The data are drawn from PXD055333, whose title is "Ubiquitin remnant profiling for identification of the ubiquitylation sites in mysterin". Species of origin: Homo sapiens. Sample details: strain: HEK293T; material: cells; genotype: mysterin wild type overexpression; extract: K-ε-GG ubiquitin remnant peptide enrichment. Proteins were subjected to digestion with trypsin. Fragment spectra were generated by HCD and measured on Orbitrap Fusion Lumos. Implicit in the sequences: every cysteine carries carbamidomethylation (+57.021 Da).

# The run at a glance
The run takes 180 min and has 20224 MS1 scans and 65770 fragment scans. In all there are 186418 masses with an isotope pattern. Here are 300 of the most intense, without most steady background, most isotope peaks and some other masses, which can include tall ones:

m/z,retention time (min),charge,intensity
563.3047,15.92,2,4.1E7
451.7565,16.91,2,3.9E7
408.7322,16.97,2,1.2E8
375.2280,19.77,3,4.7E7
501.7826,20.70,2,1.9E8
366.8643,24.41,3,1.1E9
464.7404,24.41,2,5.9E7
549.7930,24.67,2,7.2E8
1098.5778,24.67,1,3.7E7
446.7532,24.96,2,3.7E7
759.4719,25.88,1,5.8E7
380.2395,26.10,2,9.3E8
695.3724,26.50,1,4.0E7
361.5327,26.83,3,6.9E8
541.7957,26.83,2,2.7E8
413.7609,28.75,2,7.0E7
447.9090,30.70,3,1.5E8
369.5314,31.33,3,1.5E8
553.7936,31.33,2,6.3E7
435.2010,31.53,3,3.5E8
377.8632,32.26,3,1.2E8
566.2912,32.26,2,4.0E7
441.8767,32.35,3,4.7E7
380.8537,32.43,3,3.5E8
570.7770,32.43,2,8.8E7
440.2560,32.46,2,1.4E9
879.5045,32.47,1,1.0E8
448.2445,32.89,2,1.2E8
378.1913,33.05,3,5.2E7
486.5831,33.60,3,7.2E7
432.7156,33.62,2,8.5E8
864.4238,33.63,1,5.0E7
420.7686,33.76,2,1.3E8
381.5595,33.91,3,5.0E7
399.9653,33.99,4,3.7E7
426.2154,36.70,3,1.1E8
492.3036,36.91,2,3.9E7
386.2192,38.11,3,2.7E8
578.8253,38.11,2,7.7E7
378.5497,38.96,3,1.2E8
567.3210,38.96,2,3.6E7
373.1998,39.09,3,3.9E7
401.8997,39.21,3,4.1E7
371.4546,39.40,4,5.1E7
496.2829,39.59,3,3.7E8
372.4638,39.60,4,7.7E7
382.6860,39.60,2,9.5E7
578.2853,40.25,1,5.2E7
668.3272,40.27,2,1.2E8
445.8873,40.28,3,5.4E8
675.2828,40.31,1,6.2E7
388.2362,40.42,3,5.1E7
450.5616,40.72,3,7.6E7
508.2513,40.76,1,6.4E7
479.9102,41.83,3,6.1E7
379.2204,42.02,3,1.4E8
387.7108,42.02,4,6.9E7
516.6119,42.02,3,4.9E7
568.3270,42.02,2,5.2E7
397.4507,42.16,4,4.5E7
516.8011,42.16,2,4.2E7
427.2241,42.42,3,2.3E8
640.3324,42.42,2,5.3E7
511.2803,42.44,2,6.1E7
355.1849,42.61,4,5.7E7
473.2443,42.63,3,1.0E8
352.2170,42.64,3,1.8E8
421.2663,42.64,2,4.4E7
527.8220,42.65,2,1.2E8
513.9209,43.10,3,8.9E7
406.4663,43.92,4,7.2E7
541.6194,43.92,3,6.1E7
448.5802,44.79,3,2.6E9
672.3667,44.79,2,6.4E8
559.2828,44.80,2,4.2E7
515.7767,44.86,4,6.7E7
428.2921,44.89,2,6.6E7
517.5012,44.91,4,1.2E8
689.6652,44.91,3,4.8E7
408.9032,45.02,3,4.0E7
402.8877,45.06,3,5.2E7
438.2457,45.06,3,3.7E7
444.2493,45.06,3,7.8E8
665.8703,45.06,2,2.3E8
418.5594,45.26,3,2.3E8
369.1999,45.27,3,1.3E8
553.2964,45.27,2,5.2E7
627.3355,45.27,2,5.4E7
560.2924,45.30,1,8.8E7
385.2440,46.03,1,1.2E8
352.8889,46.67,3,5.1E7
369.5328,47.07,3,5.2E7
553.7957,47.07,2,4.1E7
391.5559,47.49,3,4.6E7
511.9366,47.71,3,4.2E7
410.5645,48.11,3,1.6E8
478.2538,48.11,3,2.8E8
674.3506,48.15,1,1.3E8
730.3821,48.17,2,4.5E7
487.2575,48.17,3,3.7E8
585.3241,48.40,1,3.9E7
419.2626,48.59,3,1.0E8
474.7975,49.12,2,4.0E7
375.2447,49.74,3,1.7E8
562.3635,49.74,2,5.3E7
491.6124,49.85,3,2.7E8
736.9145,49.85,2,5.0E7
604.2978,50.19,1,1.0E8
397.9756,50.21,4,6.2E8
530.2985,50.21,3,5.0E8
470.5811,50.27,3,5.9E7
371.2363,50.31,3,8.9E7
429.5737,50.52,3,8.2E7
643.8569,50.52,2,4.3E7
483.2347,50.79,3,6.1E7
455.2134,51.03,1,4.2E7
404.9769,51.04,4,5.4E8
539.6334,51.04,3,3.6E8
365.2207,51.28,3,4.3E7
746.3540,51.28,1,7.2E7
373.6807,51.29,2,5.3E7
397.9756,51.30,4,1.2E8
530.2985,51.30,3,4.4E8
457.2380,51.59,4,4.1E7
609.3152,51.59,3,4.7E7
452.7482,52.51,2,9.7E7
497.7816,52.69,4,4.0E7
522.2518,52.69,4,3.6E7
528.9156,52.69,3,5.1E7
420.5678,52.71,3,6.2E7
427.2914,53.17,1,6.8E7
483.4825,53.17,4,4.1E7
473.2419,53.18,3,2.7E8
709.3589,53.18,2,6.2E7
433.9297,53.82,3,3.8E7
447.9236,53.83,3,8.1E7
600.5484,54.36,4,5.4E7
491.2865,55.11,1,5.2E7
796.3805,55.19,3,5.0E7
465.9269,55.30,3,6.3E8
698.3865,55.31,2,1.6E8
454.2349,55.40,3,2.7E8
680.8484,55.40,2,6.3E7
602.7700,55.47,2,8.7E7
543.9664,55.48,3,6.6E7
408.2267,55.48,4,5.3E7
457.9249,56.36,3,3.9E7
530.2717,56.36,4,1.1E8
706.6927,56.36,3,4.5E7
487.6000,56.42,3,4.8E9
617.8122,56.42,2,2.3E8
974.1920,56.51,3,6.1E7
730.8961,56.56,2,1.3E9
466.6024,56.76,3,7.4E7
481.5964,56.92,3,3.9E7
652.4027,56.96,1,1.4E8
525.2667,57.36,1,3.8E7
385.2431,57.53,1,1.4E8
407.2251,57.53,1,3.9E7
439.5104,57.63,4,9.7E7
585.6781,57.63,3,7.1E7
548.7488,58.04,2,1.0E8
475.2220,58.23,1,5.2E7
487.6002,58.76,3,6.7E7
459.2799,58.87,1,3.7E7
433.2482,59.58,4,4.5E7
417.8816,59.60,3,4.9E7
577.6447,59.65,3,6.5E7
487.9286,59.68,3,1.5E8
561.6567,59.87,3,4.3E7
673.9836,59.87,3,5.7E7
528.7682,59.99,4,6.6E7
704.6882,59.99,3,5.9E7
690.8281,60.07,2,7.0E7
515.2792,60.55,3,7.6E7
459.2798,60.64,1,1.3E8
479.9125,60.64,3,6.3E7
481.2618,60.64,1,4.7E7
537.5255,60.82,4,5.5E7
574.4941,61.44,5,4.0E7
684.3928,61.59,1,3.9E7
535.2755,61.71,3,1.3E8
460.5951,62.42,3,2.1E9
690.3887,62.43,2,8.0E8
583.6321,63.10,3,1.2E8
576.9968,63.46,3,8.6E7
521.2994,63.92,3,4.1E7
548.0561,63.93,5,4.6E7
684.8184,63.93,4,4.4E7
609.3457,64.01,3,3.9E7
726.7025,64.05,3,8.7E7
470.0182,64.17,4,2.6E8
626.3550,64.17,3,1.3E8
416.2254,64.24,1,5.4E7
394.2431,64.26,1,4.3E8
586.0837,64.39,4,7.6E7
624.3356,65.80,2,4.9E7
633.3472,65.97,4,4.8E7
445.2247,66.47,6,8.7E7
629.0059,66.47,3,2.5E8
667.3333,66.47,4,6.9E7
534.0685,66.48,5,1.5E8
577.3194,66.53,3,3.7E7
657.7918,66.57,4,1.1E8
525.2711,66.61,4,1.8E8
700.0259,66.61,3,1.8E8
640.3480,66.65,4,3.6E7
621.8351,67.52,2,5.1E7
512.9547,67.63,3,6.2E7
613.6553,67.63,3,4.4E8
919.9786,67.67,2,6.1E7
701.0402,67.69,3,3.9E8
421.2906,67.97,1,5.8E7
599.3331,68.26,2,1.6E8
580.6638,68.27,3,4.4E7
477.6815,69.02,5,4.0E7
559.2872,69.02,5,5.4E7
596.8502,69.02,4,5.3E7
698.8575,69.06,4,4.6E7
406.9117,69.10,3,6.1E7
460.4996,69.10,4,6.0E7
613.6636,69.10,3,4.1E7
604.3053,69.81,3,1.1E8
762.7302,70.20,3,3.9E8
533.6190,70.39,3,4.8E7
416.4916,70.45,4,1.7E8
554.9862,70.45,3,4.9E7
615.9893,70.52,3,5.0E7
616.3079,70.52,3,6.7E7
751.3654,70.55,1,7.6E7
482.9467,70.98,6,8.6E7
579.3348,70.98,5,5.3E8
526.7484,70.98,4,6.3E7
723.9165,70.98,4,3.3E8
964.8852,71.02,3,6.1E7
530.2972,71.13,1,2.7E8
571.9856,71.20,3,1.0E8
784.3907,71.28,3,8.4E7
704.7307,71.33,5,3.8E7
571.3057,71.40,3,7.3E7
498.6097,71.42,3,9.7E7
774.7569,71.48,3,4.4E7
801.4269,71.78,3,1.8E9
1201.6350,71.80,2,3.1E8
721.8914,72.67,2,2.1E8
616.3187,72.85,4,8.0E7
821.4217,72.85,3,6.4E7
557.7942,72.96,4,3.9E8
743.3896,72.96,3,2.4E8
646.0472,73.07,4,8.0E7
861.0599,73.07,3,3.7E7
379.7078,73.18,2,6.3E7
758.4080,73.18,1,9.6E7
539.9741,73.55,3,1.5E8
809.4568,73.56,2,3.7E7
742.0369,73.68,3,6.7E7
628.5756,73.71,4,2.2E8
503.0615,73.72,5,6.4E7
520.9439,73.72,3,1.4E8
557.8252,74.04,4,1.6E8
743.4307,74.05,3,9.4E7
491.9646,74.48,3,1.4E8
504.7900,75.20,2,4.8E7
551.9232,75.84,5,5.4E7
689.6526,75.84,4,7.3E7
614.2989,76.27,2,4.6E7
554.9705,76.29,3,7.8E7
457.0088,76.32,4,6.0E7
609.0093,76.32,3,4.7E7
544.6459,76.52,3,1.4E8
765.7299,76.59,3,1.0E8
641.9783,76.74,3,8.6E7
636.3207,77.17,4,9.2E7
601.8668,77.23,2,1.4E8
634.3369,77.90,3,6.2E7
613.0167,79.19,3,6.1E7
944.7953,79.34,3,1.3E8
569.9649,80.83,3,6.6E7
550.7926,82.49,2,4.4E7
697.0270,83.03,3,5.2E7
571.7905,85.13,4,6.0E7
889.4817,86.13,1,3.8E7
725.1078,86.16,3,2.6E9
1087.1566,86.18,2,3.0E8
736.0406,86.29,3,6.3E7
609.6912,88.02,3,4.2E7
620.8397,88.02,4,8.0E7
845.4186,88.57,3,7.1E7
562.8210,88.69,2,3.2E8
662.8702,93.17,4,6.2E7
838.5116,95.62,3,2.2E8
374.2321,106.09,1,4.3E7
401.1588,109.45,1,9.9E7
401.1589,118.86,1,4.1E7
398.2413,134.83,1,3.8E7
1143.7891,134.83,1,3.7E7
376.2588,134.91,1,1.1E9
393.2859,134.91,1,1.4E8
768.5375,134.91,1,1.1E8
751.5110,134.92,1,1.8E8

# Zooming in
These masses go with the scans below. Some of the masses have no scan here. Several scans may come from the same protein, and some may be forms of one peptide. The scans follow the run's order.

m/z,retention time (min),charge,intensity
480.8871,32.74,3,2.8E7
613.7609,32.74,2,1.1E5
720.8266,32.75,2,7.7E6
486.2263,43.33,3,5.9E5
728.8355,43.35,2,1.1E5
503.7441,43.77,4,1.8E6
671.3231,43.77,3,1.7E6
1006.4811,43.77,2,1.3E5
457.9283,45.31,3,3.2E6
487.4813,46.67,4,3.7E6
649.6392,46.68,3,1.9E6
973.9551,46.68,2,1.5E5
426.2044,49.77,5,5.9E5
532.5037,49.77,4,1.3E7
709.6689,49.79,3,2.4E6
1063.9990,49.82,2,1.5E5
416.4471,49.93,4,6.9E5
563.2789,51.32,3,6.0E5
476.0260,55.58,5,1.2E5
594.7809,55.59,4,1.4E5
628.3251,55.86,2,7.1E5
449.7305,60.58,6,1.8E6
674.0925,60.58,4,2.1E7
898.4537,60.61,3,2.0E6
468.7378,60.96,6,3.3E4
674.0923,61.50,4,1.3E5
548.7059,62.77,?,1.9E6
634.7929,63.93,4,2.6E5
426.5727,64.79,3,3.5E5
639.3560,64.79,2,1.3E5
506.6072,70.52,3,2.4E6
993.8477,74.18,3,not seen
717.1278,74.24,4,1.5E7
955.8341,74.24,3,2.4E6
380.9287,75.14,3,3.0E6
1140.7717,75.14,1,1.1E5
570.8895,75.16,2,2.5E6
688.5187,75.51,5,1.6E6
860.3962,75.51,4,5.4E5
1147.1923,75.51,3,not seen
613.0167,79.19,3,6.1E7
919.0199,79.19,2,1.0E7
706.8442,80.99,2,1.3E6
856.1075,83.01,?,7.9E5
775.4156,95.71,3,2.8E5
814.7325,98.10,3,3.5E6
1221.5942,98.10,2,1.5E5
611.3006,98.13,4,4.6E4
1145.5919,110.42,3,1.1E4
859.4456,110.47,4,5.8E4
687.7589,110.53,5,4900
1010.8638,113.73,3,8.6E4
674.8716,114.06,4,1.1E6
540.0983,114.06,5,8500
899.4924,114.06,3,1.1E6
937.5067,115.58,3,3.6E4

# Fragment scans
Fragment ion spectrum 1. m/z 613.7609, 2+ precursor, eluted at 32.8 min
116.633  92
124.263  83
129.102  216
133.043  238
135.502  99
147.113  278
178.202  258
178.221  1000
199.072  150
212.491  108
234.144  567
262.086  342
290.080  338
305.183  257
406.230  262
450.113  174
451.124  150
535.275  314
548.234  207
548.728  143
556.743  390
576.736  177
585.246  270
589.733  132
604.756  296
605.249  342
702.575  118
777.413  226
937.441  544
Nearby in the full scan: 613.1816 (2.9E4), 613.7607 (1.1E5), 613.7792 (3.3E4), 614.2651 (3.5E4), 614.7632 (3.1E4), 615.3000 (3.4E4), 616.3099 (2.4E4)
Labelled peaks:
234.144  y2
937.441  y7
262.086  a2
605.249  precursor-NH3²⁺
290.080  b2
535.275  y5
604.756  precursor-H2O²⁺
147.113  y1
406.230  y4
305.183  y3
133.043  a1
777.413  y6
129.102  y1-H2O
450.113  b3
Ranking:
- CECK(gg)ETASK - 99%
Protein: E3 ubiquitin-protein ligase RNF213 (RNF213, Q63HN8)

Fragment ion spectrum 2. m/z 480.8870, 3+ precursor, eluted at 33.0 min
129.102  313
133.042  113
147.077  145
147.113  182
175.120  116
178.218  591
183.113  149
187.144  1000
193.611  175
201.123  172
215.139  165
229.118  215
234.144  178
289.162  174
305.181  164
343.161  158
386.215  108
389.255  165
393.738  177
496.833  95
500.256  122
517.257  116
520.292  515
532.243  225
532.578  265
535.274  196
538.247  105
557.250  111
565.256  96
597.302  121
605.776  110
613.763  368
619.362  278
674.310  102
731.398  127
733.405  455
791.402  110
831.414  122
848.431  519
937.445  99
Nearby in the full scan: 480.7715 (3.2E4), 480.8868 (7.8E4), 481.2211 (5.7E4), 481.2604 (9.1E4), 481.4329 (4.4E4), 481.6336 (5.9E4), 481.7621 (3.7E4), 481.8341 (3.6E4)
Relative to scan 1, the neutral mass is about 214.13 Da heavier. The two peak together, so the shorter may have broken off the longer in the ion source. Recurring here: that scan's y1, y2, y3, y5 and y7.
Labelled peaks:
187.144  a2
613.763  y9²⁺
129.102  y1-H2O
535.274  y5
147.113  y1
234.144  y2
215.139  b2
305.181  y3
517.257  y5-H2O
133.042  imm C(cam)
937.445  y7
Ranking:
- TLCECK(gg)ETASK - 99%
Protein: E3 ubiquitin-protein ligase RNF213 (RNF213, Q63HN8)

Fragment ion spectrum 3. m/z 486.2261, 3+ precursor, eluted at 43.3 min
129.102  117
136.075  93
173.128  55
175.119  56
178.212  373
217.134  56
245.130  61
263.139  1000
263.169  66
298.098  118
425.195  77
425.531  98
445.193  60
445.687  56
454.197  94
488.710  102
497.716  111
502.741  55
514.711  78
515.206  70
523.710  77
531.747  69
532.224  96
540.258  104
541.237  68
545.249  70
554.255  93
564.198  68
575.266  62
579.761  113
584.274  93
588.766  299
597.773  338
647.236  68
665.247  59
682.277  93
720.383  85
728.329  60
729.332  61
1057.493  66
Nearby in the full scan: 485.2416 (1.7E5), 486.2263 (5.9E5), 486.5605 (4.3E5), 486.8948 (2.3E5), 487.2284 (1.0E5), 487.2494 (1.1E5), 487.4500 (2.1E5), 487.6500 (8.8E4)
Labelled peaks:
263.139  y2
597.773  b9²⁺
588.766  b9-H2O²⁺
298.098  b2
497.716  b7²⁺
488.710  b7-H2O²⁺
454.197  b6²⁺
554.255  b8²⁺
545.249  b8-H2O²⁺
647.236  b5-H2O
564.198  b4
245.130  y2-H2O
445.193  b6-H2O²⁺
665.247  b5
445.687  b6-NH3²⁺
Ranking:
- HCEHTK(gg)SLSPF - 99%
Protein: E3 ubiquitin-protein ligase RNF213 (RNF213, Q63HN8)

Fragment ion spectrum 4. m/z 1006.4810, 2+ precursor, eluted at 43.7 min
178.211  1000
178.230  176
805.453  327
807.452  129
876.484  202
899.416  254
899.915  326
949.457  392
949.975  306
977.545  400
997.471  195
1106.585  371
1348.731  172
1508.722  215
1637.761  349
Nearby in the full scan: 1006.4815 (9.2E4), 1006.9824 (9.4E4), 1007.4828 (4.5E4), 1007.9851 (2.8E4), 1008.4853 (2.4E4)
Compared with scan 2, this peptide measures about 571.31 Da heavier. Shifted by that mass, divided by the ion's charge: that scan's y2 to 805.453 (y6 here), y3 to 876.484 (y7 here), y5 to 1106.585 (y9 here), y7 to 1508.722 (y11 here), y9²⁺ to 899.416 (y13²⁺ here).
Labelled peaks:
977.545  y8
1106.585  y9
1637.761  y12
805.453  y6
899.915  y13²⁺ iso1
899.416  y13²⁺
1508.722  y11
876.484  y7
997.471  precursor-H2O²⁺
1348.731  y10
Ranking:
- TLCECK(gg)ETASK(gg)TLSR - 90%
Protein: E3 ubiquitin-protein ligase RNF213 (RNF213, Q63HN8)

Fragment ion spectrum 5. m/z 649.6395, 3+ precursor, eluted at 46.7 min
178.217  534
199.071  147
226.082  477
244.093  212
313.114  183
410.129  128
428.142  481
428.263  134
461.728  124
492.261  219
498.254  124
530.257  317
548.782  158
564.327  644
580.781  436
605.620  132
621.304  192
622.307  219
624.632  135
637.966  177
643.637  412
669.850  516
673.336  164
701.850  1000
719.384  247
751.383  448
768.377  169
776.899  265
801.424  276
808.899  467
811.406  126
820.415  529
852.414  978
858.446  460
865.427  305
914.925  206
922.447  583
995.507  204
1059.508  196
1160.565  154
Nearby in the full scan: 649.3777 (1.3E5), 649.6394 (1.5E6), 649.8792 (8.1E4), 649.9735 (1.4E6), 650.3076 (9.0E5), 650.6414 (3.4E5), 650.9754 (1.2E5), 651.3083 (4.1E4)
Labelled peaks:
701.850  y11²⁺
852.414  y14²⁺
922.447  y8
820.415  y14-CH4SO²⁺
669.850  y11-CH4SO²⁺
428.142  b4-H2O
226.082  b2-H2O
808.899  y13²⁺
858.446  y8-CH4SO
751.383  y12²⁺
580.781  y10²⁺
643.637  precursor-H2O³⁺
530.257  y9²⁺
865.427  y7
801.424  y7-CH4SO
776.899  y13-CH4SO²⁺
719.384  y12-CH4SO²⁺
492.261  y4
244.093  b2
995.507  y9-CH4SO
1059.508  y9
621.304  y5
313.114  b3-H2O
768.377  y6
548.782  y10-CH4SO²⁺
1160.565  y10
428.263  y4-CH4SO
461.728  y8²⁺
498.254  y9-CH4SO²⁺
Ranking:
- ENSDVK(gg)THGPFEAVM(ox)R - 99%
Protein: E3 ubiquitin-protein ligase RNF213 (RNF213, Q63HN8)

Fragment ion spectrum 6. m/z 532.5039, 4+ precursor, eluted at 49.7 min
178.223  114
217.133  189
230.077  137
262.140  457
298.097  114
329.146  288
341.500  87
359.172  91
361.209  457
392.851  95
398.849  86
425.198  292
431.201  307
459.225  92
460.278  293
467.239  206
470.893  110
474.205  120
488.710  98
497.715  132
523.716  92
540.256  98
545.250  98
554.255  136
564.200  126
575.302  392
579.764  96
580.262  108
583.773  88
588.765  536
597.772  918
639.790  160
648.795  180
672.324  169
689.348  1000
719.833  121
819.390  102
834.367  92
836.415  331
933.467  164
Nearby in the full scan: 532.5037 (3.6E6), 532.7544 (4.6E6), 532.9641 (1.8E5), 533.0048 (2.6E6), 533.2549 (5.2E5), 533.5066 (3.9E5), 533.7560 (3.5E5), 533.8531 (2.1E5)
Relative to scan 3, this peptide measures about 670.33 Da heavier. The peaks in common include scan 3's b2, b4, b7²⁺, b8²⁺ and b9²⁺. Moved by the same mass: that scan's y2 to 933.467 (y8 here).
Labelled peaks:
689.348  y6
597.772  b9²⁺
588.765  b9-H2O²⁺
361.209  y3
262.140  y2
575.302  y5
836.415  y7
431.201  b10³⁺
460.278  y4
329.146  NDV internal
467.239  y8²⁺
672.324  y6-NH3
933.467  y8
230.077  ND internal
554.255  b8²⁺
497.715  b7²⁺
564.200  b4
719.833  b11²⁺
298.097  b2
819.390  y7-NH3
488.710  b7-H2O²⁺
545.250  b8-H2O²⁺
834.367  b13²⁺
359.172  PFN internal
398.849  b9³⁺
Ranking:
- HCEHTK(gg)SLSPFNDVVDK - 99%
Protein: E3 ubiquitin-protein ligase RNF213 (RNF213, Q63HN8)

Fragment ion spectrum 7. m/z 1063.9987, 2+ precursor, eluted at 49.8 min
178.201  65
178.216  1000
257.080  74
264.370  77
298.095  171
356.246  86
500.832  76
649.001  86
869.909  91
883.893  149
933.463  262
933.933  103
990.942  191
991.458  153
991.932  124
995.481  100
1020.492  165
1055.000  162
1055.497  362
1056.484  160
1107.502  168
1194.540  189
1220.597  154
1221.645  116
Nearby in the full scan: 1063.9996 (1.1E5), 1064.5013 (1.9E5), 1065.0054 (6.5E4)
Labelled peaks:
1055.497  precursor-NH3²⁺
933.463  y8
990.942  b16²⁺
1194.540  b9
298.095  b2
1107.502  b8
1020.492  y9
1055.000  precursor-H2O²⁺
1220.597  y11
883.893  b14²⁺
995.481  y16²⁺
Ranking:
- HCEHTK(gg)SLSPFNDVVDK - 90%
Protein: E3 ubiquitin-protein ligase RNF213 (RNF213, Q63HN8)

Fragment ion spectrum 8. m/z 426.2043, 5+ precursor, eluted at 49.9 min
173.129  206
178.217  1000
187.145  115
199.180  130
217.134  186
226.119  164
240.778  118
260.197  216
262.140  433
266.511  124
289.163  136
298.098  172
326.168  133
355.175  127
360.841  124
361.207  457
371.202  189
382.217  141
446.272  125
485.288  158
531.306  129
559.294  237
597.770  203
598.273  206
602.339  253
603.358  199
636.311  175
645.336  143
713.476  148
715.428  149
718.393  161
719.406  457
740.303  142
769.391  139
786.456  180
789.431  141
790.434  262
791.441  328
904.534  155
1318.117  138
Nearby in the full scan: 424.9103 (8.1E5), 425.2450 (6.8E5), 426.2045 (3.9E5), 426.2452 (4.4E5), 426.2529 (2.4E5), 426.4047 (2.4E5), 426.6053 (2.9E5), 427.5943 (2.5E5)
The same neutral mass as scan 6, in a different charge state and at about the same time. Shared peaks include that scan's b2, b9²⁺, y2 and y3.
Labelled peaks:
361.207  y3
262.140  y2
598.273  b9²⁺ iso1
597.770  b9²⁺
298.098  b2
Ranking:
- HCEHTK(gg)SLSPFNDVVDK - 90%
Protein: E3 ubiquitin-protein ligase RNF213 (RNF213, Q63HN8)

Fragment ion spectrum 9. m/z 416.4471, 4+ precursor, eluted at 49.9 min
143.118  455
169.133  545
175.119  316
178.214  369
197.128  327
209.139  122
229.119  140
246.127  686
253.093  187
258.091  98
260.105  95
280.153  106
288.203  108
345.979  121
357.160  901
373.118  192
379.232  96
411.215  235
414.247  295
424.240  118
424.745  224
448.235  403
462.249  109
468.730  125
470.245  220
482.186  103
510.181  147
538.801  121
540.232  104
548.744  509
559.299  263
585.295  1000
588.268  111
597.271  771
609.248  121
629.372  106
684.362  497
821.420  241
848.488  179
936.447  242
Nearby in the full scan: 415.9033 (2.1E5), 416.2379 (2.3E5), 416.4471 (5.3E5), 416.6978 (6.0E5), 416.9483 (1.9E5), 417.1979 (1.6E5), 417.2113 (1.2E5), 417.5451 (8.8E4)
Labelled peaks:
585.295  y4
357.160  b3
597.271  y9²⁺
169.133  a2
548.744  y8²⁺
684.362  y5
448.235  y3
197.128  b2
175.119  y1
936.447  y7
821.420  y6
411.215  y6²⁺
470.245  b4
373.118  PCD internal
253.093  DH internal
510.181  PCDH internal
468.730  y7²⁺
609.248  PCDHV internal
588.268  y9-H2O²⁺
288.203  y2
540.232  y8-NH3²⁺
258.091  PC internal
260.105  VC internal
Ranking:
- PVCLPCDHVHCLR - 99%
Protein: E3 ubiquitin-protein ligase RNF213 (RNF213, Q63HN8)

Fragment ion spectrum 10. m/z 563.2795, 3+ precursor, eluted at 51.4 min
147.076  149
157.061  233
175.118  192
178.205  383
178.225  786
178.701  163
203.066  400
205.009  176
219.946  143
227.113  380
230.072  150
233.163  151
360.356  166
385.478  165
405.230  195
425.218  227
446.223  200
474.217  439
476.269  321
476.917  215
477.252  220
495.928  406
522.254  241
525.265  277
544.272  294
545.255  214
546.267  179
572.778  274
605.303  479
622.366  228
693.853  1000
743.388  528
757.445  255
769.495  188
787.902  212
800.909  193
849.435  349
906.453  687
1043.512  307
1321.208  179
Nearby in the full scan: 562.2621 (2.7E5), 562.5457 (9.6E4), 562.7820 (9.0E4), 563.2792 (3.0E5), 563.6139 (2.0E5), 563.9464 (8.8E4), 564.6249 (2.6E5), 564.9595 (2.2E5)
Labelled peaks:
693.853  y11²⁺
906.453  y8
743.388  y12²⁺
605.303  y5
495.928  y12³⁺
203.066  b2
849.435  y7
476.269  y4
1043.512  y9
544.272  b4
572.778  y10²⁺
522.254  y9²⁺
425.218  y7²⁺
405.230  y3
800.909  y13²⁺
175.118  y1
Ranking:
- SDVK(gg)THGPFEAVMR - 99%
Protein: E3 ubiquitin-protein ligase RNF213 (RNF213, Q63HN8)

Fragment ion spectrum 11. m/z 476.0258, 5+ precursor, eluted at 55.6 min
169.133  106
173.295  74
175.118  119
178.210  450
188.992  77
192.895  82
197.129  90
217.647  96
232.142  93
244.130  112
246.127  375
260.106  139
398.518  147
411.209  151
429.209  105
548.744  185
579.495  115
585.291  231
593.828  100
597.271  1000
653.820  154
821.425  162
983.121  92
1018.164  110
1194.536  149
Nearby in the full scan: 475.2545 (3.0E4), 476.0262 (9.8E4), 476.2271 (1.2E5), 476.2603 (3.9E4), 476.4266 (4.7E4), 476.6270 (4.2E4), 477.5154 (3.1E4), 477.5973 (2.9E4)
Compared with scan 9, this peptide measures about 713.33 Da heavier. Recurring here: that scan's y1, y4, y6, y6²⁺, y8²⁺ and y9²⁺.
Labelled peaks:
597.271  y9²⁺
585.291  y4
548.744  y8²⁺
821.425  y6
653.820  y10²⁺
411.209  y6²⁺
398.518  y9³⁺
260.106  VC internal
175.118  y1
169.133  PV-CO internal
429.209  DAK(gg) internal
197.129  PV internal
Ranking:
- LGDAK(gg)DPVCLPCDHVHCLR - 90%
Protein: E3 ubiquitin-protein ligase RNF213 (RNF213, Q63HN8)

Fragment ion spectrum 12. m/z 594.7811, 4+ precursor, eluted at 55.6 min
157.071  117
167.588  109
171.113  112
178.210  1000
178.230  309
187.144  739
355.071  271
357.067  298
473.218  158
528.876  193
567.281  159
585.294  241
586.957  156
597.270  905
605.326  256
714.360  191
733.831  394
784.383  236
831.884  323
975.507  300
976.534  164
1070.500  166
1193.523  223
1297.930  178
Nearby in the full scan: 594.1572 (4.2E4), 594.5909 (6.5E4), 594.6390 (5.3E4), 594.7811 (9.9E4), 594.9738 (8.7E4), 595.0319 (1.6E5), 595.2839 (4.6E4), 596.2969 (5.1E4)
Against scan 9, this peptide measures about 713.34 Da heavier. Recurring here: that scan's y4 and y9²⁺. Shifted by that mass: scan 9's b3 to 1070.500 (b9 here).
Labelled peaks:
597.270  y9²⁺
733.831  y11²⁺
831.884  y13²⁺
585.294  y4
1193.523  y9
1070.500  b9
567.281  y4-H2O
171.113  b2
Ranking:
- LGDAK(gg)DPVCLPCDHVHCLR - 90%
Protein: E3 ubiquitin-protein ligase RNF213 (RNF213, Q63HN8)

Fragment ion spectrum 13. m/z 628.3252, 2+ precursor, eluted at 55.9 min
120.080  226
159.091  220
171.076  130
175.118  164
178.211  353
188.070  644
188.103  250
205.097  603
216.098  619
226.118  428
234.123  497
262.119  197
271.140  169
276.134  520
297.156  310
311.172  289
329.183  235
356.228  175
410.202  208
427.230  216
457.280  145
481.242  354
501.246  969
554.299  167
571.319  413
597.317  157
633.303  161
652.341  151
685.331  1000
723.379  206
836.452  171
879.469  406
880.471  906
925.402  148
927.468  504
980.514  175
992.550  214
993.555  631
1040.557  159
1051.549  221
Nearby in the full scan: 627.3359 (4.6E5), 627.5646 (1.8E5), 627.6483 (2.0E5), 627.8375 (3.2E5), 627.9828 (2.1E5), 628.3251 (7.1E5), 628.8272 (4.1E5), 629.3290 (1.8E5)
Labelled peaks:
685.331  y6
501.246  y4
216.098  b2
205.097  y1
276.134  y2
927.468  y7
226.118  PQ internal
571.319  b4
481.242  PSPQA internal
297.156  PQA internal
311.172  b3-H2O
188.103  a2
329.183  b3
1051.549  b9
159.091  imm W
427.230  K(gg)PS internal
410.202  PSPQ internal
356.228  LK(gg) internal
980.514  b8
554.299  b4-NH3
1040.557  y8
457.280  TLK(gg) internal
Ranking:
- NTLK(gg)PSPQAW - 99%
Protein: E3 ubiquitin-protein ligase RNF213 (RNF213, Q63HN8)

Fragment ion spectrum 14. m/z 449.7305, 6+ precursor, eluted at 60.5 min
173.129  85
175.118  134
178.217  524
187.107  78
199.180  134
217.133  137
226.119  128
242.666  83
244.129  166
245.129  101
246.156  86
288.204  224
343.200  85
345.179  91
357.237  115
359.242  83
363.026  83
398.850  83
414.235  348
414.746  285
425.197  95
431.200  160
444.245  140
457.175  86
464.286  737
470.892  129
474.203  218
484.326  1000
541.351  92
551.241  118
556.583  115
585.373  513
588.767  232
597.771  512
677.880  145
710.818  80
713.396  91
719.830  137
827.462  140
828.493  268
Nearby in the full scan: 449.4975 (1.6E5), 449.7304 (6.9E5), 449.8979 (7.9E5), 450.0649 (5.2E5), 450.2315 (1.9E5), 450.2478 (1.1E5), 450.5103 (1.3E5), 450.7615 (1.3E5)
Against scan 6, this peptide measures about 566.35 Da heavier. The peaks in common include that scan's b9²⁺, b9³⁺, b10³⁺ and b11²⁺. Shifted by that mass: scan 6's y2 to 828.493 (y7 here).
Labelled peaks:
484.326  y4
464.286  y8²⁺
585.373  y5
597.771  b9²⁺
414.746  y7²⁺
828.493  y7
588.767  b9-H2O²⁺
288.204  y2
244.129  DK internal
431.200  b10³⁺
444.245  VDKT internal
719.830  b11²⁺
217.133  PF-CO internal
175.118  y1
357.237  y6²⁺
556.583  b13³⁺
245.129  PF internal
345.179  DKT internal
343.200  VDK internal
242.666  y4²⁺
398.850  b9³⁺
710.818  b11-H2O²⁺
Ranking:
- HCEHTK(gg)SLSPFNDVVDKTPVIR - 99%
Protein: E3 ubiquitin-protein ligase RNF213 (RNF213, Q63HN8)

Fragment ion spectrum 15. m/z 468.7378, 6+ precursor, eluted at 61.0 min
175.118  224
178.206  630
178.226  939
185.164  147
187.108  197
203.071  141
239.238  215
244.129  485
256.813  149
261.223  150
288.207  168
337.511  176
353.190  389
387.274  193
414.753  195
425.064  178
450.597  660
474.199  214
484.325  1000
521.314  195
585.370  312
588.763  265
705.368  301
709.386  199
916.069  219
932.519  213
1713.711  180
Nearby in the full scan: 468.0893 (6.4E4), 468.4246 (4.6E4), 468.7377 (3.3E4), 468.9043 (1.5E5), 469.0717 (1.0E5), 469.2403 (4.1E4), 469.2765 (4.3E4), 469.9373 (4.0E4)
Labelled peaks:
484.325  y4
585.370  y5
588.763  b9-H2O²⁺
175.118  y1
474.199  PFND internal
521.314  y8²⁺
387.274  y3
288.207  y2
Ranking:
- HCEHTK(gg)SLSPFNDVVDK(gg)TPVIR - 30%
- something unlisted - 70%
Protein: E3 ubiquitin-protein ligase RNF213 (RNF213, Q63HN8), if the peptide is right

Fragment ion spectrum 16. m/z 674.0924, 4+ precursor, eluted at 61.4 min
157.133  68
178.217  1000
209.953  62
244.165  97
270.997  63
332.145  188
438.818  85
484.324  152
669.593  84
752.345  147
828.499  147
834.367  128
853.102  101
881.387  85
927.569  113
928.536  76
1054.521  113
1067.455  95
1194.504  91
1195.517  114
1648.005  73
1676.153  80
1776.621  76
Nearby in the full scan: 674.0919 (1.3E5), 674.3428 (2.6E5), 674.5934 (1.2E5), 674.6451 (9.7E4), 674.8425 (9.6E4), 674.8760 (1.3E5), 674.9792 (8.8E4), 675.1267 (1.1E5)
Relative to scan 6, this peptide measures about 566.35 Da heavier. Shared peaks include scan 6's b13²⁺. Moved by the same mass: scan 6's y2 to 828.499 (y7 here), y3 to 927.569 (y8 here).
Labelled peaks:
332.145  b7³⁺
484.324  y4
828.499  y7
834.367  b13²⁺
927.569  y8
669.593  precursor-H2O⁴⁺
Ranking:
- HCEHTK(gg)SLSPFNDVVDKTPVIR - 60%
- something unlisted - 40%
Protein: E3 ubiquitin-protein ligase RNF213 (RNF213, Q63HN8), if the peptide is right

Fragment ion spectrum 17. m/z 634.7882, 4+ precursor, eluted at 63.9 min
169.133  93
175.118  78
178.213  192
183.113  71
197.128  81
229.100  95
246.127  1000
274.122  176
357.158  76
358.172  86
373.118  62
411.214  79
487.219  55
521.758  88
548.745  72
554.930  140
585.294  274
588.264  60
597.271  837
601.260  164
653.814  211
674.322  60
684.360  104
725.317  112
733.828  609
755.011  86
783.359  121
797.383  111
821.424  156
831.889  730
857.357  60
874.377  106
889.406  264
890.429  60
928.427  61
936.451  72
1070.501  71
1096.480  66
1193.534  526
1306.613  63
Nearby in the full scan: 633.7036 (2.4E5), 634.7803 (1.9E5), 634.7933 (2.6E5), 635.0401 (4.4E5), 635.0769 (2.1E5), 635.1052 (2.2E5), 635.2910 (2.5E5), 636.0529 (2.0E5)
Compared with scan 12, this peptide measures about 160.03 Da heavier. The peaks in common include that scan's y4, y9, y9²⁺, y11²⁺ and y13²⁺.
Labelled peaks:
246.127  a2
597.271  y9²⁺
831.889  y13²⁺
733.828  y11²⁺
1193.534  y9
585.294  y4
889.406  y14²⁺
653.814  y10²⁺
274.122  b2
821.424  y6
554.930  y13³⁺
783.359  y12²⁺
725.317  y11-NH3²⁺
874.377  b7
684.360  y5
169.133  PV-CO internal
755.011  y18³⁺
358.172  K(gg)D internal
197.128  PV internal
411.214  y6²⁺
175.118  y1
357.158  PVC internal
936.451  y7
548.745  y8²⁺
1070.501  b9
1096.480  y8
1306.613  y10
373.118  PCD internal
857.357  b7-NH3
588.264  y9-H2O²⁺
Ranking:
- CLGDAK(gg)DPVCLPCDHVHCLR - 99%
Protein: E3 ubiquitin-protein ligase RNF213 (RNF213, Q63HN8)

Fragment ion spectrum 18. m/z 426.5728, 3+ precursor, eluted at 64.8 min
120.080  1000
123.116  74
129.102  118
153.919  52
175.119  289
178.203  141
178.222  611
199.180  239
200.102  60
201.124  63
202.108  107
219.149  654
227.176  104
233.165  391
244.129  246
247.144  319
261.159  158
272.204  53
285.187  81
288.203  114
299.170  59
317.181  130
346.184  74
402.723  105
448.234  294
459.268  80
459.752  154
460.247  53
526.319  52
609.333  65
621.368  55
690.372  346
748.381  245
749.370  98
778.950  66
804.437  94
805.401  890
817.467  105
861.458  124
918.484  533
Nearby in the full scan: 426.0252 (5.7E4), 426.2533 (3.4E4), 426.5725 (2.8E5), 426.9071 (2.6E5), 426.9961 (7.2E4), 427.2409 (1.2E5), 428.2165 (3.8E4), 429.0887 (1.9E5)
Labelled peaks:
120.080  imm F
805.401  y5
219.149  a2
918.484  y6
233.165  FL-CO internal
690.372  y4
247.144  b2
448.234  y3
175.119  y1
199.180  LL-CO internal
261.159  FL internal
288.203  y2
227.176  LL internal
Ranking:
- VFLLDK(gg)CLR - 99%
Protein: E3 ubiquitin-protein ligase RNF213 (RNF213, Q63HN8)

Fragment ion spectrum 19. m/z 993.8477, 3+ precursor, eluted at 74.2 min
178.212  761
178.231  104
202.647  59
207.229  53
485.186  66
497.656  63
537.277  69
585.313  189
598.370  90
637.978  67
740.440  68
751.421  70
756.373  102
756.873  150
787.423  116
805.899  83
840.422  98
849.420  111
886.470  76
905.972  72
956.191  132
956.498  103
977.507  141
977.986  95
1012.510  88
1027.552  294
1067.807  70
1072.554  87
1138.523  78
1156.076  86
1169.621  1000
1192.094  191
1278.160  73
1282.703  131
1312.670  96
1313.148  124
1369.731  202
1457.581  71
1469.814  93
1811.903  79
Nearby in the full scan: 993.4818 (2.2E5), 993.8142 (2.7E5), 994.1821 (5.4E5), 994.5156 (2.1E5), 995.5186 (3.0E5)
Labelled peaks:
1169.621  y9
1027.552  b8
1369.731  y11
585.313  y9²⁺
756.873  b12²⁺ iso1
1282.703  y10
787.423  y6
849.420  b14²⁺
956.498  b7
756.373  b12²⁺
840.422  b14-H2O²⁺
1312.670  y22²⁺
598.370  b3
1012.510  y17²⁺
1072.554  y8
1156.076  y20²⁺
805.899  b13²⁺
905.972  b15²⁺
537.277  y4
740.440  b5
485.186  PEEE internal
Ranking:
- K(gg)LK(gg)AASEAPEEEVSLPWVHLAYQR - 85%
- something unlisted - 15%
Protein: E3 ubiquitin-protein ligase RNF213 (RNF213, Q63HN8)

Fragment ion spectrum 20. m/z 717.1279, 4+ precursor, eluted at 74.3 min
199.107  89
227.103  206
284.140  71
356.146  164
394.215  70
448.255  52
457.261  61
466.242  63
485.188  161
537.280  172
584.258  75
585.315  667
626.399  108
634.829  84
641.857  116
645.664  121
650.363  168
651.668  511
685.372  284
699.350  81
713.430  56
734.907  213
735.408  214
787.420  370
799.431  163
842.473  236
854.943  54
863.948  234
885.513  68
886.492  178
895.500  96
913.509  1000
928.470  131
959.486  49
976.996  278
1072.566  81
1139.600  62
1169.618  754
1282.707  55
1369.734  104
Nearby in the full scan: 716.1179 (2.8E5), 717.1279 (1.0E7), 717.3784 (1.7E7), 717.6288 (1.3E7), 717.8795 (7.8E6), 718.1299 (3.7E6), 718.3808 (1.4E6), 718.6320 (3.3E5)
Relative to scan 19, this peptide measures about 114.04 Da lighter. The peaks in common include that scan's y4, y6, y8, y9, y9²⁺, y10 and y11. Shifted by that mass, divided by the ion's charge: that scan's b5 to 626.399, b7 to 842.473, b8 to 913.509, b12²⁺ to 699.350.
Labelled peaks:
913.509  b8
1169.618  y9
585.315  y9²⁺
651.668  y16³⁺
787.420  y6
685.372  y11²⁺
976.996  y16²⁺
842.473  b7
863.948  y14²⁺
735.408  y12²⁺ iso1
734.907  y12²⁺
227.103  PE internal
886.492  y7
537.280  y4
650.363  y5
356.146  PEE internal
799.431  y13²⁺
485.188  PEEE internal
928.470  y15²⁺
641.857  y10²⁺
626.399  b5
1369.734  y11
895.500  b8-H2O
199.107  PE-CO internal
634.829  b11²⁺
1072.566  y8
699.350  b12²⁺
584.258  PEEEV internal
284.140  PW internal
394.215  y6²⁺
885.513  a8
466.242  y3
1139.600  b10
457.261  b8²⁺
713.430  b6
1282.707  y10
854.943  y14-H2O²⁺
448.255  b8-H2O²⁺
Ranking:
- KLK(gg)AASEAPEEEVSLPWVHLAYQR - 75%
- K(gg)LKAASEAPEEEVSLPWVHLAYQR - 20%
Protein: E3 ubiquitin-protein ligase RNF213 (RNF213, Q63HN8)

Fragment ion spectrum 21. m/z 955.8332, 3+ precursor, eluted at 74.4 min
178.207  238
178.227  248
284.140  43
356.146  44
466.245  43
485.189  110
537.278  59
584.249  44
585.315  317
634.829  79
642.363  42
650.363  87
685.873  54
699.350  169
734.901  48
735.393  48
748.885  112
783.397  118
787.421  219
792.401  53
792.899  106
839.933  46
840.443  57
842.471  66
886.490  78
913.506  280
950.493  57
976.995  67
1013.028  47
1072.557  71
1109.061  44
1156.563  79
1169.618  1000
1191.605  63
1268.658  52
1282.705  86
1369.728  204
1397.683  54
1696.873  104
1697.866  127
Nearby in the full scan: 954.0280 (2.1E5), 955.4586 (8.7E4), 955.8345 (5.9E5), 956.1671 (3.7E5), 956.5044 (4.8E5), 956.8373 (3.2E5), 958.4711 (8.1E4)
Against scan 19, this peptide measures about 114.04 Da lighter. Recurring here: that scan's y4, y6, y8, y9, y9²⁺, y10 and y11. Shifted by that mass, divided by the ion's charge: that scan's b7 to 842.471, b8 to 913.506, b12²⁺ to 699.350, b13²⁺ to 748.885, b14²⁺ to 792.401.
Labelled peaks:
1169.618  y9
585.315  y9²⁺
913.506  b8
787.421  y6
1369.728  y11
699.350  b12²⁺
1697.866  b15 iso1
783.397  b14-H2O²⁺
748.885  b13²⁺
485.189  PEEE internal
1696.873  b15
650.363  y5
1282.705  y10
634.829  b11²⁺
886.490  y7
1072.557  y8
976.995  y16²⁺
842.471  b7
1191.605  y21²⁺
537.278  y4
1397.683  b12
792.401  b14²⁺
1268.658  b11
734.901  y12²⁺
839.933  b15-H2O²⁺
356.146  PEE internal
284.140  PW internal
466.245  y3
Ranking:
- K(gg)LKAASEAPEEEVSLPWVHLAYQR - 70%
- KLK(gg)AASEAPEEEVSLPWVHLAYQR - 30%
Protein: E3 ubiquitin-protein ligase RNF213 (RNF213, Q63HN8)

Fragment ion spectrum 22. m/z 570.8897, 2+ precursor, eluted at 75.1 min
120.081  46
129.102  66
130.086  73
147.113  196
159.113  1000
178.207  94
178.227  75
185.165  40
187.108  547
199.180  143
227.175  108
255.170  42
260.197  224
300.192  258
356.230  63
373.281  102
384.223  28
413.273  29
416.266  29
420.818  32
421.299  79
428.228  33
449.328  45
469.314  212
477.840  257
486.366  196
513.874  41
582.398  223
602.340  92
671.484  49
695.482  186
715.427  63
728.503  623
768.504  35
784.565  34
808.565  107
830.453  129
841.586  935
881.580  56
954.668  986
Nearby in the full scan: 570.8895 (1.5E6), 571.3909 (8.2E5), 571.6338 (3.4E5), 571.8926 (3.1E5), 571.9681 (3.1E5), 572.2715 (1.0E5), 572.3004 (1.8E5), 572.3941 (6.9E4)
Labelled peaks:
159.113  a2
954.668  y7
841.586  y6
728.503  y5
187.108  b2
300.192  b3
477.840  y7²⁺
260.197  y2
582.398  ILK(gg)L internal
469.314  ILK(gg) internal
147.113  y1
486.366  y4
199.180  IL-CO internal
227.175  IL internal
373.281  y3
421.299  y6²⁺
130.086  y1-NH3
129.102  y1-H2O
356.230  LK(gg) internal
881.580  b7
768.504  b6
413.273  b4
Ranking:
- SVILK(gg)LLLK - 99%
Protein: E3 ubiquitin-protein ligase RNF213 (RNF213, Q63HN8)

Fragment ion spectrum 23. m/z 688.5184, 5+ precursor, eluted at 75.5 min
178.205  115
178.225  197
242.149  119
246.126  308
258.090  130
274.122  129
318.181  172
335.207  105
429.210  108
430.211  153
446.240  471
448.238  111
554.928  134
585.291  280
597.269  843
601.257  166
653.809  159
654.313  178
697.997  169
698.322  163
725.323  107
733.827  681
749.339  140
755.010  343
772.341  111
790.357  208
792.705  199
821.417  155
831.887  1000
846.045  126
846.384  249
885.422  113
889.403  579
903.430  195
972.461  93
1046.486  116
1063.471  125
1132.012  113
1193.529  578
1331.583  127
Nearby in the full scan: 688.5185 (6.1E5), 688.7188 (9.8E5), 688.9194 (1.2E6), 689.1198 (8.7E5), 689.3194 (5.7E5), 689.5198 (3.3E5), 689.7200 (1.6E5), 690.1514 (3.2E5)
Relative to scan 17, the neutral mass is about 902.43 Da heavier. The peaks in common include scan 17's y9, y9²⁺, y10²⁺, y11²⁺, y13²⁺, y13³⁺, y14²⁺ and y18³⁺.
Labelled peaks:
831.887  y13²⁺
597.269  y9²⁺
733.827  y11²⁺
889.403  y14²⁺
1193.529  y9
446.240  b4
755.010  y18³⁺
246.126  IC-CO internal
585.291  y4
846.384  y20³⁺ iso1
790.357  b7
792.705  y19³⁺
654.313  y10²⁺ iso1
318.181  b3
653.809  y10²⁺
821.417  y6
554.928  y13³⁺
258.090  PC internal
274.122  IC internal
1331.583  b12-NH3
846.045  y20³⁺
1063.471  b9
242.149  IQ internal
885.422  b8-H2O
1132.012  y18²⁺
772.341  b7-H2O
448.238  y3
429.210  b4-NH3
Ranking:
- FGIQPCSICLGDAK(gg)DPVCLPCDHVHCLR - 99%
Protein: E3 ubiquitin-protein ligase RNF213 (RNF213, Q63HN8)

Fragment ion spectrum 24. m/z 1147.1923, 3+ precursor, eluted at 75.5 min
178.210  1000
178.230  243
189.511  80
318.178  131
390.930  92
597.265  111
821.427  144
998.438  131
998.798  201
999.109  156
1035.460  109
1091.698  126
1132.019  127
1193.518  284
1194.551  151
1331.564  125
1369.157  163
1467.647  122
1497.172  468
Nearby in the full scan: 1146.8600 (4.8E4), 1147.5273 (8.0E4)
Labelled peaks:
1497.172  y24²⁺
1193.518  y9
821.427  y6
318.178  b3
1132.019  y18²⁺
1331.564  b12-NH3
597.265  y9²⁺
Ranking:
- FGIQPCSICLGDAK(gg)DPVCLPCDHVHCLR picked at isotope +1 - 60%
- something unlisted - 40%
Protein: E3 ubiquitin-protein ligase RNF213 (RNF213, Q63HN8), if the peptide is right

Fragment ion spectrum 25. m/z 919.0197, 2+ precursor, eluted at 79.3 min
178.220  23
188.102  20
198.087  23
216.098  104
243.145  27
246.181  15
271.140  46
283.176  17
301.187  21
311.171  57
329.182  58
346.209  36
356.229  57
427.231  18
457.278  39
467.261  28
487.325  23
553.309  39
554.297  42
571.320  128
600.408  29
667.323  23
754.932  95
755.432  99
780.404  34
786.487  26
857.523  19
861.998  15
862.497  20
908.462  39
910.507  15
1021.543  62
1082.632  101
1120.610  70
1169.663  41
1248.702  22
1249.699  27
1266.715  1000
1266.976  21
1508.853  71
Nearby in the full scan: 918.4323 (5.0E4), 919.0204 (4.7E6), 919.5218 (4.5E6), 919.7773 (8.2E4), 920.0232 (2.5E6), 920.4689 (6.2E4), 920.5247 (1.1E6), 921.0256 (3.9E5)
Relative to scan 13, the neutral mass is about 581.39 Da heavier. Shared peaks include scan 13's b2, b3 and b4. Moved by the same mass: that scan's y1 to 786.487 (y6 here), y2 to 857.523 (y7 here), y4 to 1082.632 (y9 here), y6 to 1266.715 (y11 here), y7 to 1508.853 (y12 here).
Labelled peaks:
1266.715  y11
571.320  b4
216.098  b2
1082.632  y9
755.432  y12²⁺ iso1
754.932  y12²⁺
1508.853  y12
329.182  b3
311.171  b3-H2O
356.229  LK(gg) internal
554.297  b4-NH3
1169.663  y10
457.278  TLK(gg) internal
553.309  b4-H2O
600.408  y5
1249.699  y11-NH3
786.487  y6
198.087  b2-H2O
667.323  PSPQAW internal
487.325  y4
1248.702  y11-H2O
301.187  a3
188.102  a2
862.497  y14²⁺ iso1
857.523  y7
427.231  K(gg)PS internal
861.998  y14²⁺
910.507  precursor-NH3²⁺
246.181  y2
Ranking:
- NTLK(gg)PSPQAWLQLVK - 99%
Protein: E3 ubiquitin-protein ligase RNF213 (RNF213, Q63HN8)

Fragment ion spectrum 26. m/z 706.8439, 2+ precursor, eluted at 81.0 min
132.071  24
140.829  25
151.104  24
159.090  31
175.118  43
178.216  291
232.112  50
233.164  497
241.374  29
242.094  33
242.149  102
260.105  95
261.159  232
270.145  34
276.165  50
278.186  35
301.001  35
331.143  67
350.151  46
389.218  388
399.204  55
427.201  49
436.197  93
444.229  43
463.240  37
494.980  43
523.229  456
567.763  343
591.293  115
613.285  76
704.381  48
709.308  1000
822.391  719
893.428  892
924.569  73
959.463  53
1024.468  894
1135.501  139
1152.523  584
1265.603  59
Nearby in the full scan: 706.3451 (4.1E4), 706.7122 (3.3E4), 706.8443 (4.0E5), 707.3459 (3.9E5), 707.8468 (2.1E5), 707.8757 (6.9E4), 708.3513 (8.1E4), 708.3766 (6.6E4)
Labelled peaks:
709.308  y5
1024.468  y8
893.428  y7
822.391  y6
1152.523  y9
233.164  a2
523.229  y4
389.218  b3
567.763  y9-H2O²⁺
261.159  b2
1135.501  y9-NH3
591.293  b5
242.149  LQ internal
260.105  QM internal
436.197  y3
331.143  QMA internal
1265.603  y10
232.112  QM-CO internal
276.165  y2
704.381  b6
175.118  y1
444.229  LQMA internal
159.090  imm W
Ranking:
- FLQMALWSCTR - 99%
Protein: E3 ubiquitin-protein ligase RNF213 (RNF213, Q63HN8)

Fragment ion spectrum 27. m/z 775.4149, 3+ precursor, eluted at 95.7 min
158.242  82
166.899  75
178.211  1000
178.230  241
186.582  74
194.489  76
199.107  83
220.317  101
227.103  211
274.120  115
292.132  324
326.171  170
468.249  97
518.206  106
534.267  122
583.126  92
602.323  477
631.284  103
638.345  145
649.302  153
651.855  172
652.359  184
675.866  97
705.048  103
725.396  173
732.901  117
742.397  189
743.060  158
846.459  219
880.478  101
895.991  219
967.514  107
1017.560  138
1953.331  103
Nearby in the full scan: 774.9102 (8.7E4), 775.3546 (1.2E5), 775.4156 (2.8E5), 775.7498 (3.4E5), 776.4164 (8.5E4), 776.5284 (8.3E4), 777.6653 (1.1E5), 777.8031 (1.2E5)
Labelled peaks:
602.323  b11²⁺
292.132  y2
895.991  b16²⁺
742.397  y18³⁺
652.359  b12²⁺ iso1
725.396  b13²⁺
651.855  b12²⁺
326.171  b3
649.302  y4
534.267  y3
518.206  DK(gg)C internal
631.284  y4-H2O
468.249  PELQ internal
Ranking:
- VPELQGLVTEHVFLLDK(gg)CL - 90%
Protein: E3 ubiquitin-protein ligase RNF213 (RNF213, Q63HN8)

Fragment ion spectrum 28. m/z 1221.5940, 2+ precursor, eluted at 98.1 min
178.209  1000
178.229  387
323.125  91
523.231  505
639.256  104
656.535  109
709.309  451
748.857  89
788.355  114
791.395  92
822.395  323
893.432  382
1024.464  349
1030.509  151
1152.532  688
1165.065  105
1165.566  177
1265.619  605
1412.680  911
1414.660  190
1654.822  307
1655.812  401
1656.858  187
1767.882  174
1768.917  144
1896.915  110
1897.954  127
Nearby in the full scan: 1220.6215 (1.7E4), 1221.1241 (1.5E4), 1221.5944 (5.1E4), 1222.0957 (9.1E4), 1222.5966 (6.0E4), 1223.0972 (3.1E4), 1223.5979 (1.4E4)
Against scan 26, the neutral mass is about 1029.50 Da heavier. The peaks in common include that scan's y4, y5, y6, y7, y8, y9 and y10.
Labelled peaks:
1412.680  y11
1152.532  y9
1265.619  y10
523.231  y4
709.309  y5
1655.812  y12 iso1
893.432  y7
1024.464  y8
822.395  y6
1654.822  y12
1030.509  b8
Ranking:
- VSTEEELK(gg)FLQMALWSCTR - 99%
Protein: E3 ubiquitin-protein ligase RNF213 (RNF213, Q63HN8)

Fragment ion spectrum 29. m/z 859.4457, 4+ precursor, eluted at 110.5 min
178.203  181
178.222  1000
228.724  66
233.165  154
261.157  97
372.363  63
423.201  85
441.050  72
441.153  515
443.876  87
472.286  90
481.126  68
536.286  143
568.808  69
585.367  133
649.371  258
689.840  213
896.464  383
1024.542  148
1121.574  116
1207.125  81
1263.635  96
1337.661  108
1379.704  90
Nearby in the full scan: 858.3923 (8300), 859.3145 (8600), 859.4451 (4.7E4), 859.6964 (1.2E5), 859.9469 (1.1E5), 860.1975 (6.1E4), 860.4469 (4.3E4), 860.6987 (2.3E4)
Labelled peaks:
896.464  b8
649.371  y5
689.840  b12²⁺
233.165  a2
1024.542  y8
536.286  y4
585.367  y5-CH4SO
1121.574  b10
261.157  b2
1263.635  b20²⁺
472.286  y4-CH4SO
423.201  y3
Ranking:
- FLAQLHGEPQQELLQCYLK(gg)DFILLTM(ox)R - 90%
Protein: E3 ubiquitin-protein ligase RNF213 (RNF213, Q63HN8)

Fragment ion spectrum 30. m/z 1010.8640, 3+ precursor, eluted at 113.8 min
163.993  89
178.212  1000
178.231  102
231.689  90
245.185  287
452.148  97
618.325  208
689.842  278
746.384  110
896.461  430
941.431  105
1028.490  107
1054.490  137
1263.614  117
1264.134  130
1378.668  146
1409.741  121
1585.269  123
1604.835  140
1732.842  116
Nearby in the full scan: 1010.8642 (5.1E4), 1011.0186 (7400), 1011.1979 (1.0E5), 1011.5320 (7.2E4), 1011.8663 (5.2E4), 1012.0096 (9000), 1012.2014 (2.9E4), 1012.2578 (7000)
Against scan 29, this peptide measures about 404.18 Da lighter. Shared peaks include that scan's b8, b12²⁺ and b20²⁺. Moved by the same mass: scan 29's y5 to 245.185 (y2 here).
Labelled peaks:
896.461  b8
245.185  y2
689.842  b12²⁺
618.325  LK(gg)DF internal
1378.668  b12
1604.835  b14
1263.614  b20²⁺
746.384  b13²⁺
1028.490  b17²⁺
Ranking:
- FLAQLHGEPQQELLQCYLK(gg)DFILL - 90%
Protein: E3 ubiquitin-protein ligase RNF213 (RNF213, Q63HN8)

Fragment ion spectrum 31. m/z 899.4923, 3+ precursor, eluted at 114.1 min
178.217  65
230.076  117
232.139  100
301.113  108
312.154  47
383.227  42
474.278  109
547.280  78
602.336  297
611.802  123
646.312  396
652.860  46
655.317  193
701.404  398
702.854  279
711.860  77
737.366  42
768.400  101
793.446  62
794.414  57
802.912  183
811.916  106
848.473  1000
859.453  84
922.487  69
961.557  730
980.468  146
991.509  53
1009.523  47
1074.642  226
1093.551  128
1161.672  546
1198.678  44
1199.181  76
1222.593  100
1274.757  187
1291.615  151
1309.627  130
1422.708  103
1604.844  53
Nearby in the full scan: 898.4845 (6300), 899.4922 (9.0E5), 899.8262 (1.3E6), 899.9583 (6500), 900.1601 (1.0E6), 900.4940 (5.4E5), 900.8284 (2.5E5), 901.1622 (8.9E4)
Labelled peaks:
848.473  y6
961.557  y7
1161.672  y9
701.404  y5
646.312  b12-H2O²⁺
602.336  y4
702.854  b13-H2O²⁺
1074.642  y8
655.317  b12²⁺
1274.757  y10
802.912  b15-H2O²⁺
1291.615  b12-H2O
980.468  b9
1309.627  b12
1093.551  b10
611.802  b11²⁺
230.076  b2
474.278  y3
301.113  b3
811.916  b15²⁺
1422.708  b13
768.400  b14²⁺
1222.593  b11
232.139  y2
859.453  b16-H2O²⁺
547.280  b10²⁺
711.860  b13²⁺
1199.181  y20²⁺ iso1
1198.678  y20²⁺
Ranking:
- DNAPPEKEVIESLLSLLFVQK(gg)GR - 99%
Protein: E3 ubiquitin-protein ligase RNF213 (RNF213, Q63HN8)

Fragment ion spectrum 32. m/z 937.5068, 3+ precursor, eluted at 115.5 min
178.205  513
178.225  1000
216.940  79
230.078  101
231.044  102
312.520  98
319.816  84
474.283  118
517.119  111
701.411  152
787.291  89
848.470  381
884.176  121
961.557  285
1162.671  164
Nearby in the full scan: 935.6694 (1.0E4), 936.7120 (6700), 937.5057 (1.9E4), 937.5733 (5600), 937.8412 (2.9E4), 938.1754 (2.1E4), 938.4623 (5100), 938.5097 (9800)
Labelled peaks:
848.470  y6
961.557  y7
701.411  y5
474.283  y3
230.078  b2
Ranking:
- DNAPPEK(gg)EVIESLLSLLFVQK(gg)GR - 35%
- something unlisted - 65%
Protein: E3 ubiquitin-protein ligase RNF213 (RNF213, Q63HN8), if the peptide is right

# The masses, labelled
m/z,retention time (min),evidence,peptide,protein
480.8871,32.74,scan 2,TLCECK(gg)ETASK,RNF213
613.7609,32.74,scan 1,CECK(gg)ETASK,RNF213
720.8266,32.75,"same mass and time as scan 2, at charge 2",TLCECK(gg)ETASK,RNF213
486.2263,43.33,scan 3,HCEHTK(gg)SLSPF,RNF213
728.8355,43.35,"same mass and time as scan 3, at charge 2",HCEHTK(gg)SLSPF,RNF213
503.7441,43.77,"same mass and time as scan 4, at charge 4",TLCECK(gg)ETASK(gg)TLSR,RNF213
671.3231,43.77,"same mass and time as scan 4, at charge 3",TLCECK(gg)ETASK(gg)TLSR,RNF213
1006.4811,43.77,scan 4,TLCECK(gg)ETASK(gg)TLSR,RNF213
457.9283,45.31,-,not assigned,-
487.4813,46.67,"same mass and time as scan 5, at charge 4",ENSDVK(gg)THGPFEAVM(ox)R,RNF213
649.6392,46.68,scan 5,ENSDVK(gg)THGPFEAVM(ox)R,RNF213
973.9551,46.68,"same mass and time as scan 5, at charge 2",ENSDVK(gg)THGPFEAVM(ox)R,RNF213
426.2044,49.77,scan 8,HCEHTK(gg)SLSPFNDVVDK,RNF213
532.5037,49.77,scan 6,HCEHTK(gg)SLSPFNDVVDK,RNF213
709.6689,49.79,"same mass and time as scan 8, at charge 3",HCEHTK(gg)SLSPFNDVVDK,RNF213
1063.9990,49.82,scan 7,HCEHTK(gg)SLSPFNDVVDK,RNF213
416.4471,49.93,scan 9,PVCLPCDHVHCLR,RNF213
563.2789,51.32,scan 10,SDVK(gg)THGPFEAVMR,RNF213
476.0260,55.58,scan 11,LGDAK(gg)DPVCLPCDHVHCLR,RNF213
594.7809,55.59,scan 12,LGDAK(gg)DPVCLPCDHVHCLR,RNF213
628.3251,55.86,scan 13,NTLK(gg)PSPQAW,RNF213
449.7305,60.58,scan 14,HCEHTK(gg)SLSPFNDVVDKTPVIR,RNF213
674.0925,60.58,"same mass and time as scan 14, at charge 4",HCEHTK(gg)SLSPFNDVVDKTPVIR,RNF213
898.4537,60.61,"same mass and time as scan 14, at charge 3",HCEHTK(gg)SLSPFNDVVDKTPVIR,RNF213
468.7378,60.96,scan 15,HCEHTK(gg)SLSPFNDVVDK(gg)TPVIR (only a guess),"RNF213, if the peptide is right"
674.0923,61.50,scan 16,HCEHTK(gg)SLSPFNDVVDKTPVIR (uncertain),"RNF213, if the peptide is right"
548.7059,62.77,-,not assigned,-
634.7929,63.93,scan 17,CLGDAK(gg)DPVCLPCDHVHCLR,RNF213
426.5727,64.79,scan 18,VFLLDK(gg)CLR,RNF213
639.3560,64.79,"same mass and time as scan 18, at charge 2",VFLLDK(gg)CLR,RNF213
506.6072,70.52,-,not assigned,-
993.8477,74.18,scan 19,K(gg)LK(gg)AASEAPEEEVSLPWVHLAYQR,RNF213
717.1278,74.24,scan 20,KLK(gg)AASEAPEEEVSLPWVHLAYQR (site uncertain),RNF213
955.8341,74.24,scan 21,K(gg)LKAASEAPEEEVSLPWVHLAYQR (site uncertain),RNF213
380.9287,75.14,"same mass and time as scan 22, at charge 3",SVILK(gg)LLLK,RNF213
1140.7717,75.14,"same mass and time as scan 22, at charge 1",SVILK(gg)LLLK,RNF213
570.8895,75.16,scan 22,SVILK(gg)LLLK,RNF213
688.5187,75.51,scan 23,FGIQPCSICLGDAK(gg)DPVCLPCDHVHCLR,RNF213
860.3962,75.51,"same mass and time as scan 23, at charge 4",FGIQPCSICLGDAK(gg)DPVCLPCDHVHCLR,RNF213
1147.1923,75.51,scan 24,FGIQPCSICLGDAK(gg)DPVCLPCDHVHCLR picked at isotope +1 (uncertain),"RNF213, if the peptide is right"
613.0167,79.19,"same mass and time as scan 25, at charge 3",NTLK(gg)PSPQAWLQLVK,RNF213
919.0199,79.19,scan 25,NTLK(gg)PSPQAWLQLVK,RNF213
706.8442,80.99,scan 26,FLQMALWSCTR,RNF213
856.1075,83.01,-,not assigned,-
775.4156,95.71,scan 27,VPELQGLVTEHVFLLDK(gg)CL,RNF213
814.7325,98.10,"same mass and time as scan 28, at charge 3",VSTEEELK(gg)FLQMALWSCTR,RNF213
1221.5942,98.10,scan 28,VSTEEELK(gg)FLQMALWSCTR,RNF213
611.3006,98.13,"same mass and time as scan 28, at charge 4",VSTEEELK(gg)FLQMALWSCTR,RNF213
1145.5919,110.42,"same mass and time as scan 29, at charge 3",FLAQLHGEPQQELLQCYLK(gg)DFILLTM(ox)R,RNF213
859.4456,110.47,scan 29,FLAQLHGEPQQELLQCYLK(gg)DFILLTM(ox)R,RNF213
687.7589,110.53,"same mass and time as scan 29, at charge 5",FLAQLHGEPQQELLQCYLK(gg)DFILLTM(ox)R,RNF213
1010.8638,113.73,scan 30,FLAQLHGEPQQELLQCYLK(gg)DFILL,RNF213
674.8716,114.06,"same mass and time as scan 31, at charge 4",DNAPPEKEVIESLLSLLFVQK(gg)GR,RNF213
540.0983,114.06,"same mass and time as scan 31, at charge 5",DNAPPEKEVIESLLSLLFVQK(gg)GR,RNF213
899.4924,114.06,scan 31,DNAPPEKEVIESLLSLLFVQK(gg)GR,RNF213
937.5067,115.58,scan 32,DNAPPEK(gg)EVIESLLSLLFVQK(gg)GR (only a guess),"RNF213, if the peptide is right"

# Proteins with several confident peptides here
- Scans 1, 2, 3, 4, 5, 6, 7, 8, 9, 10, 11, 12, 13, 14, 17, 18, 19, 20, 21, 22, 23, 25, 26, 27, 28, 29, 30 and 31: 23 peptides of E3 ubiquitin-protein ligase RNF213 (RNF213, Q63HN8). These scans cover residues 3751-3820, 3873-3887, 3941-4019, 4080-4102 and 4110-4140 of its 5207 residues. Scans 15, 16, 24 and 32 may belong here too.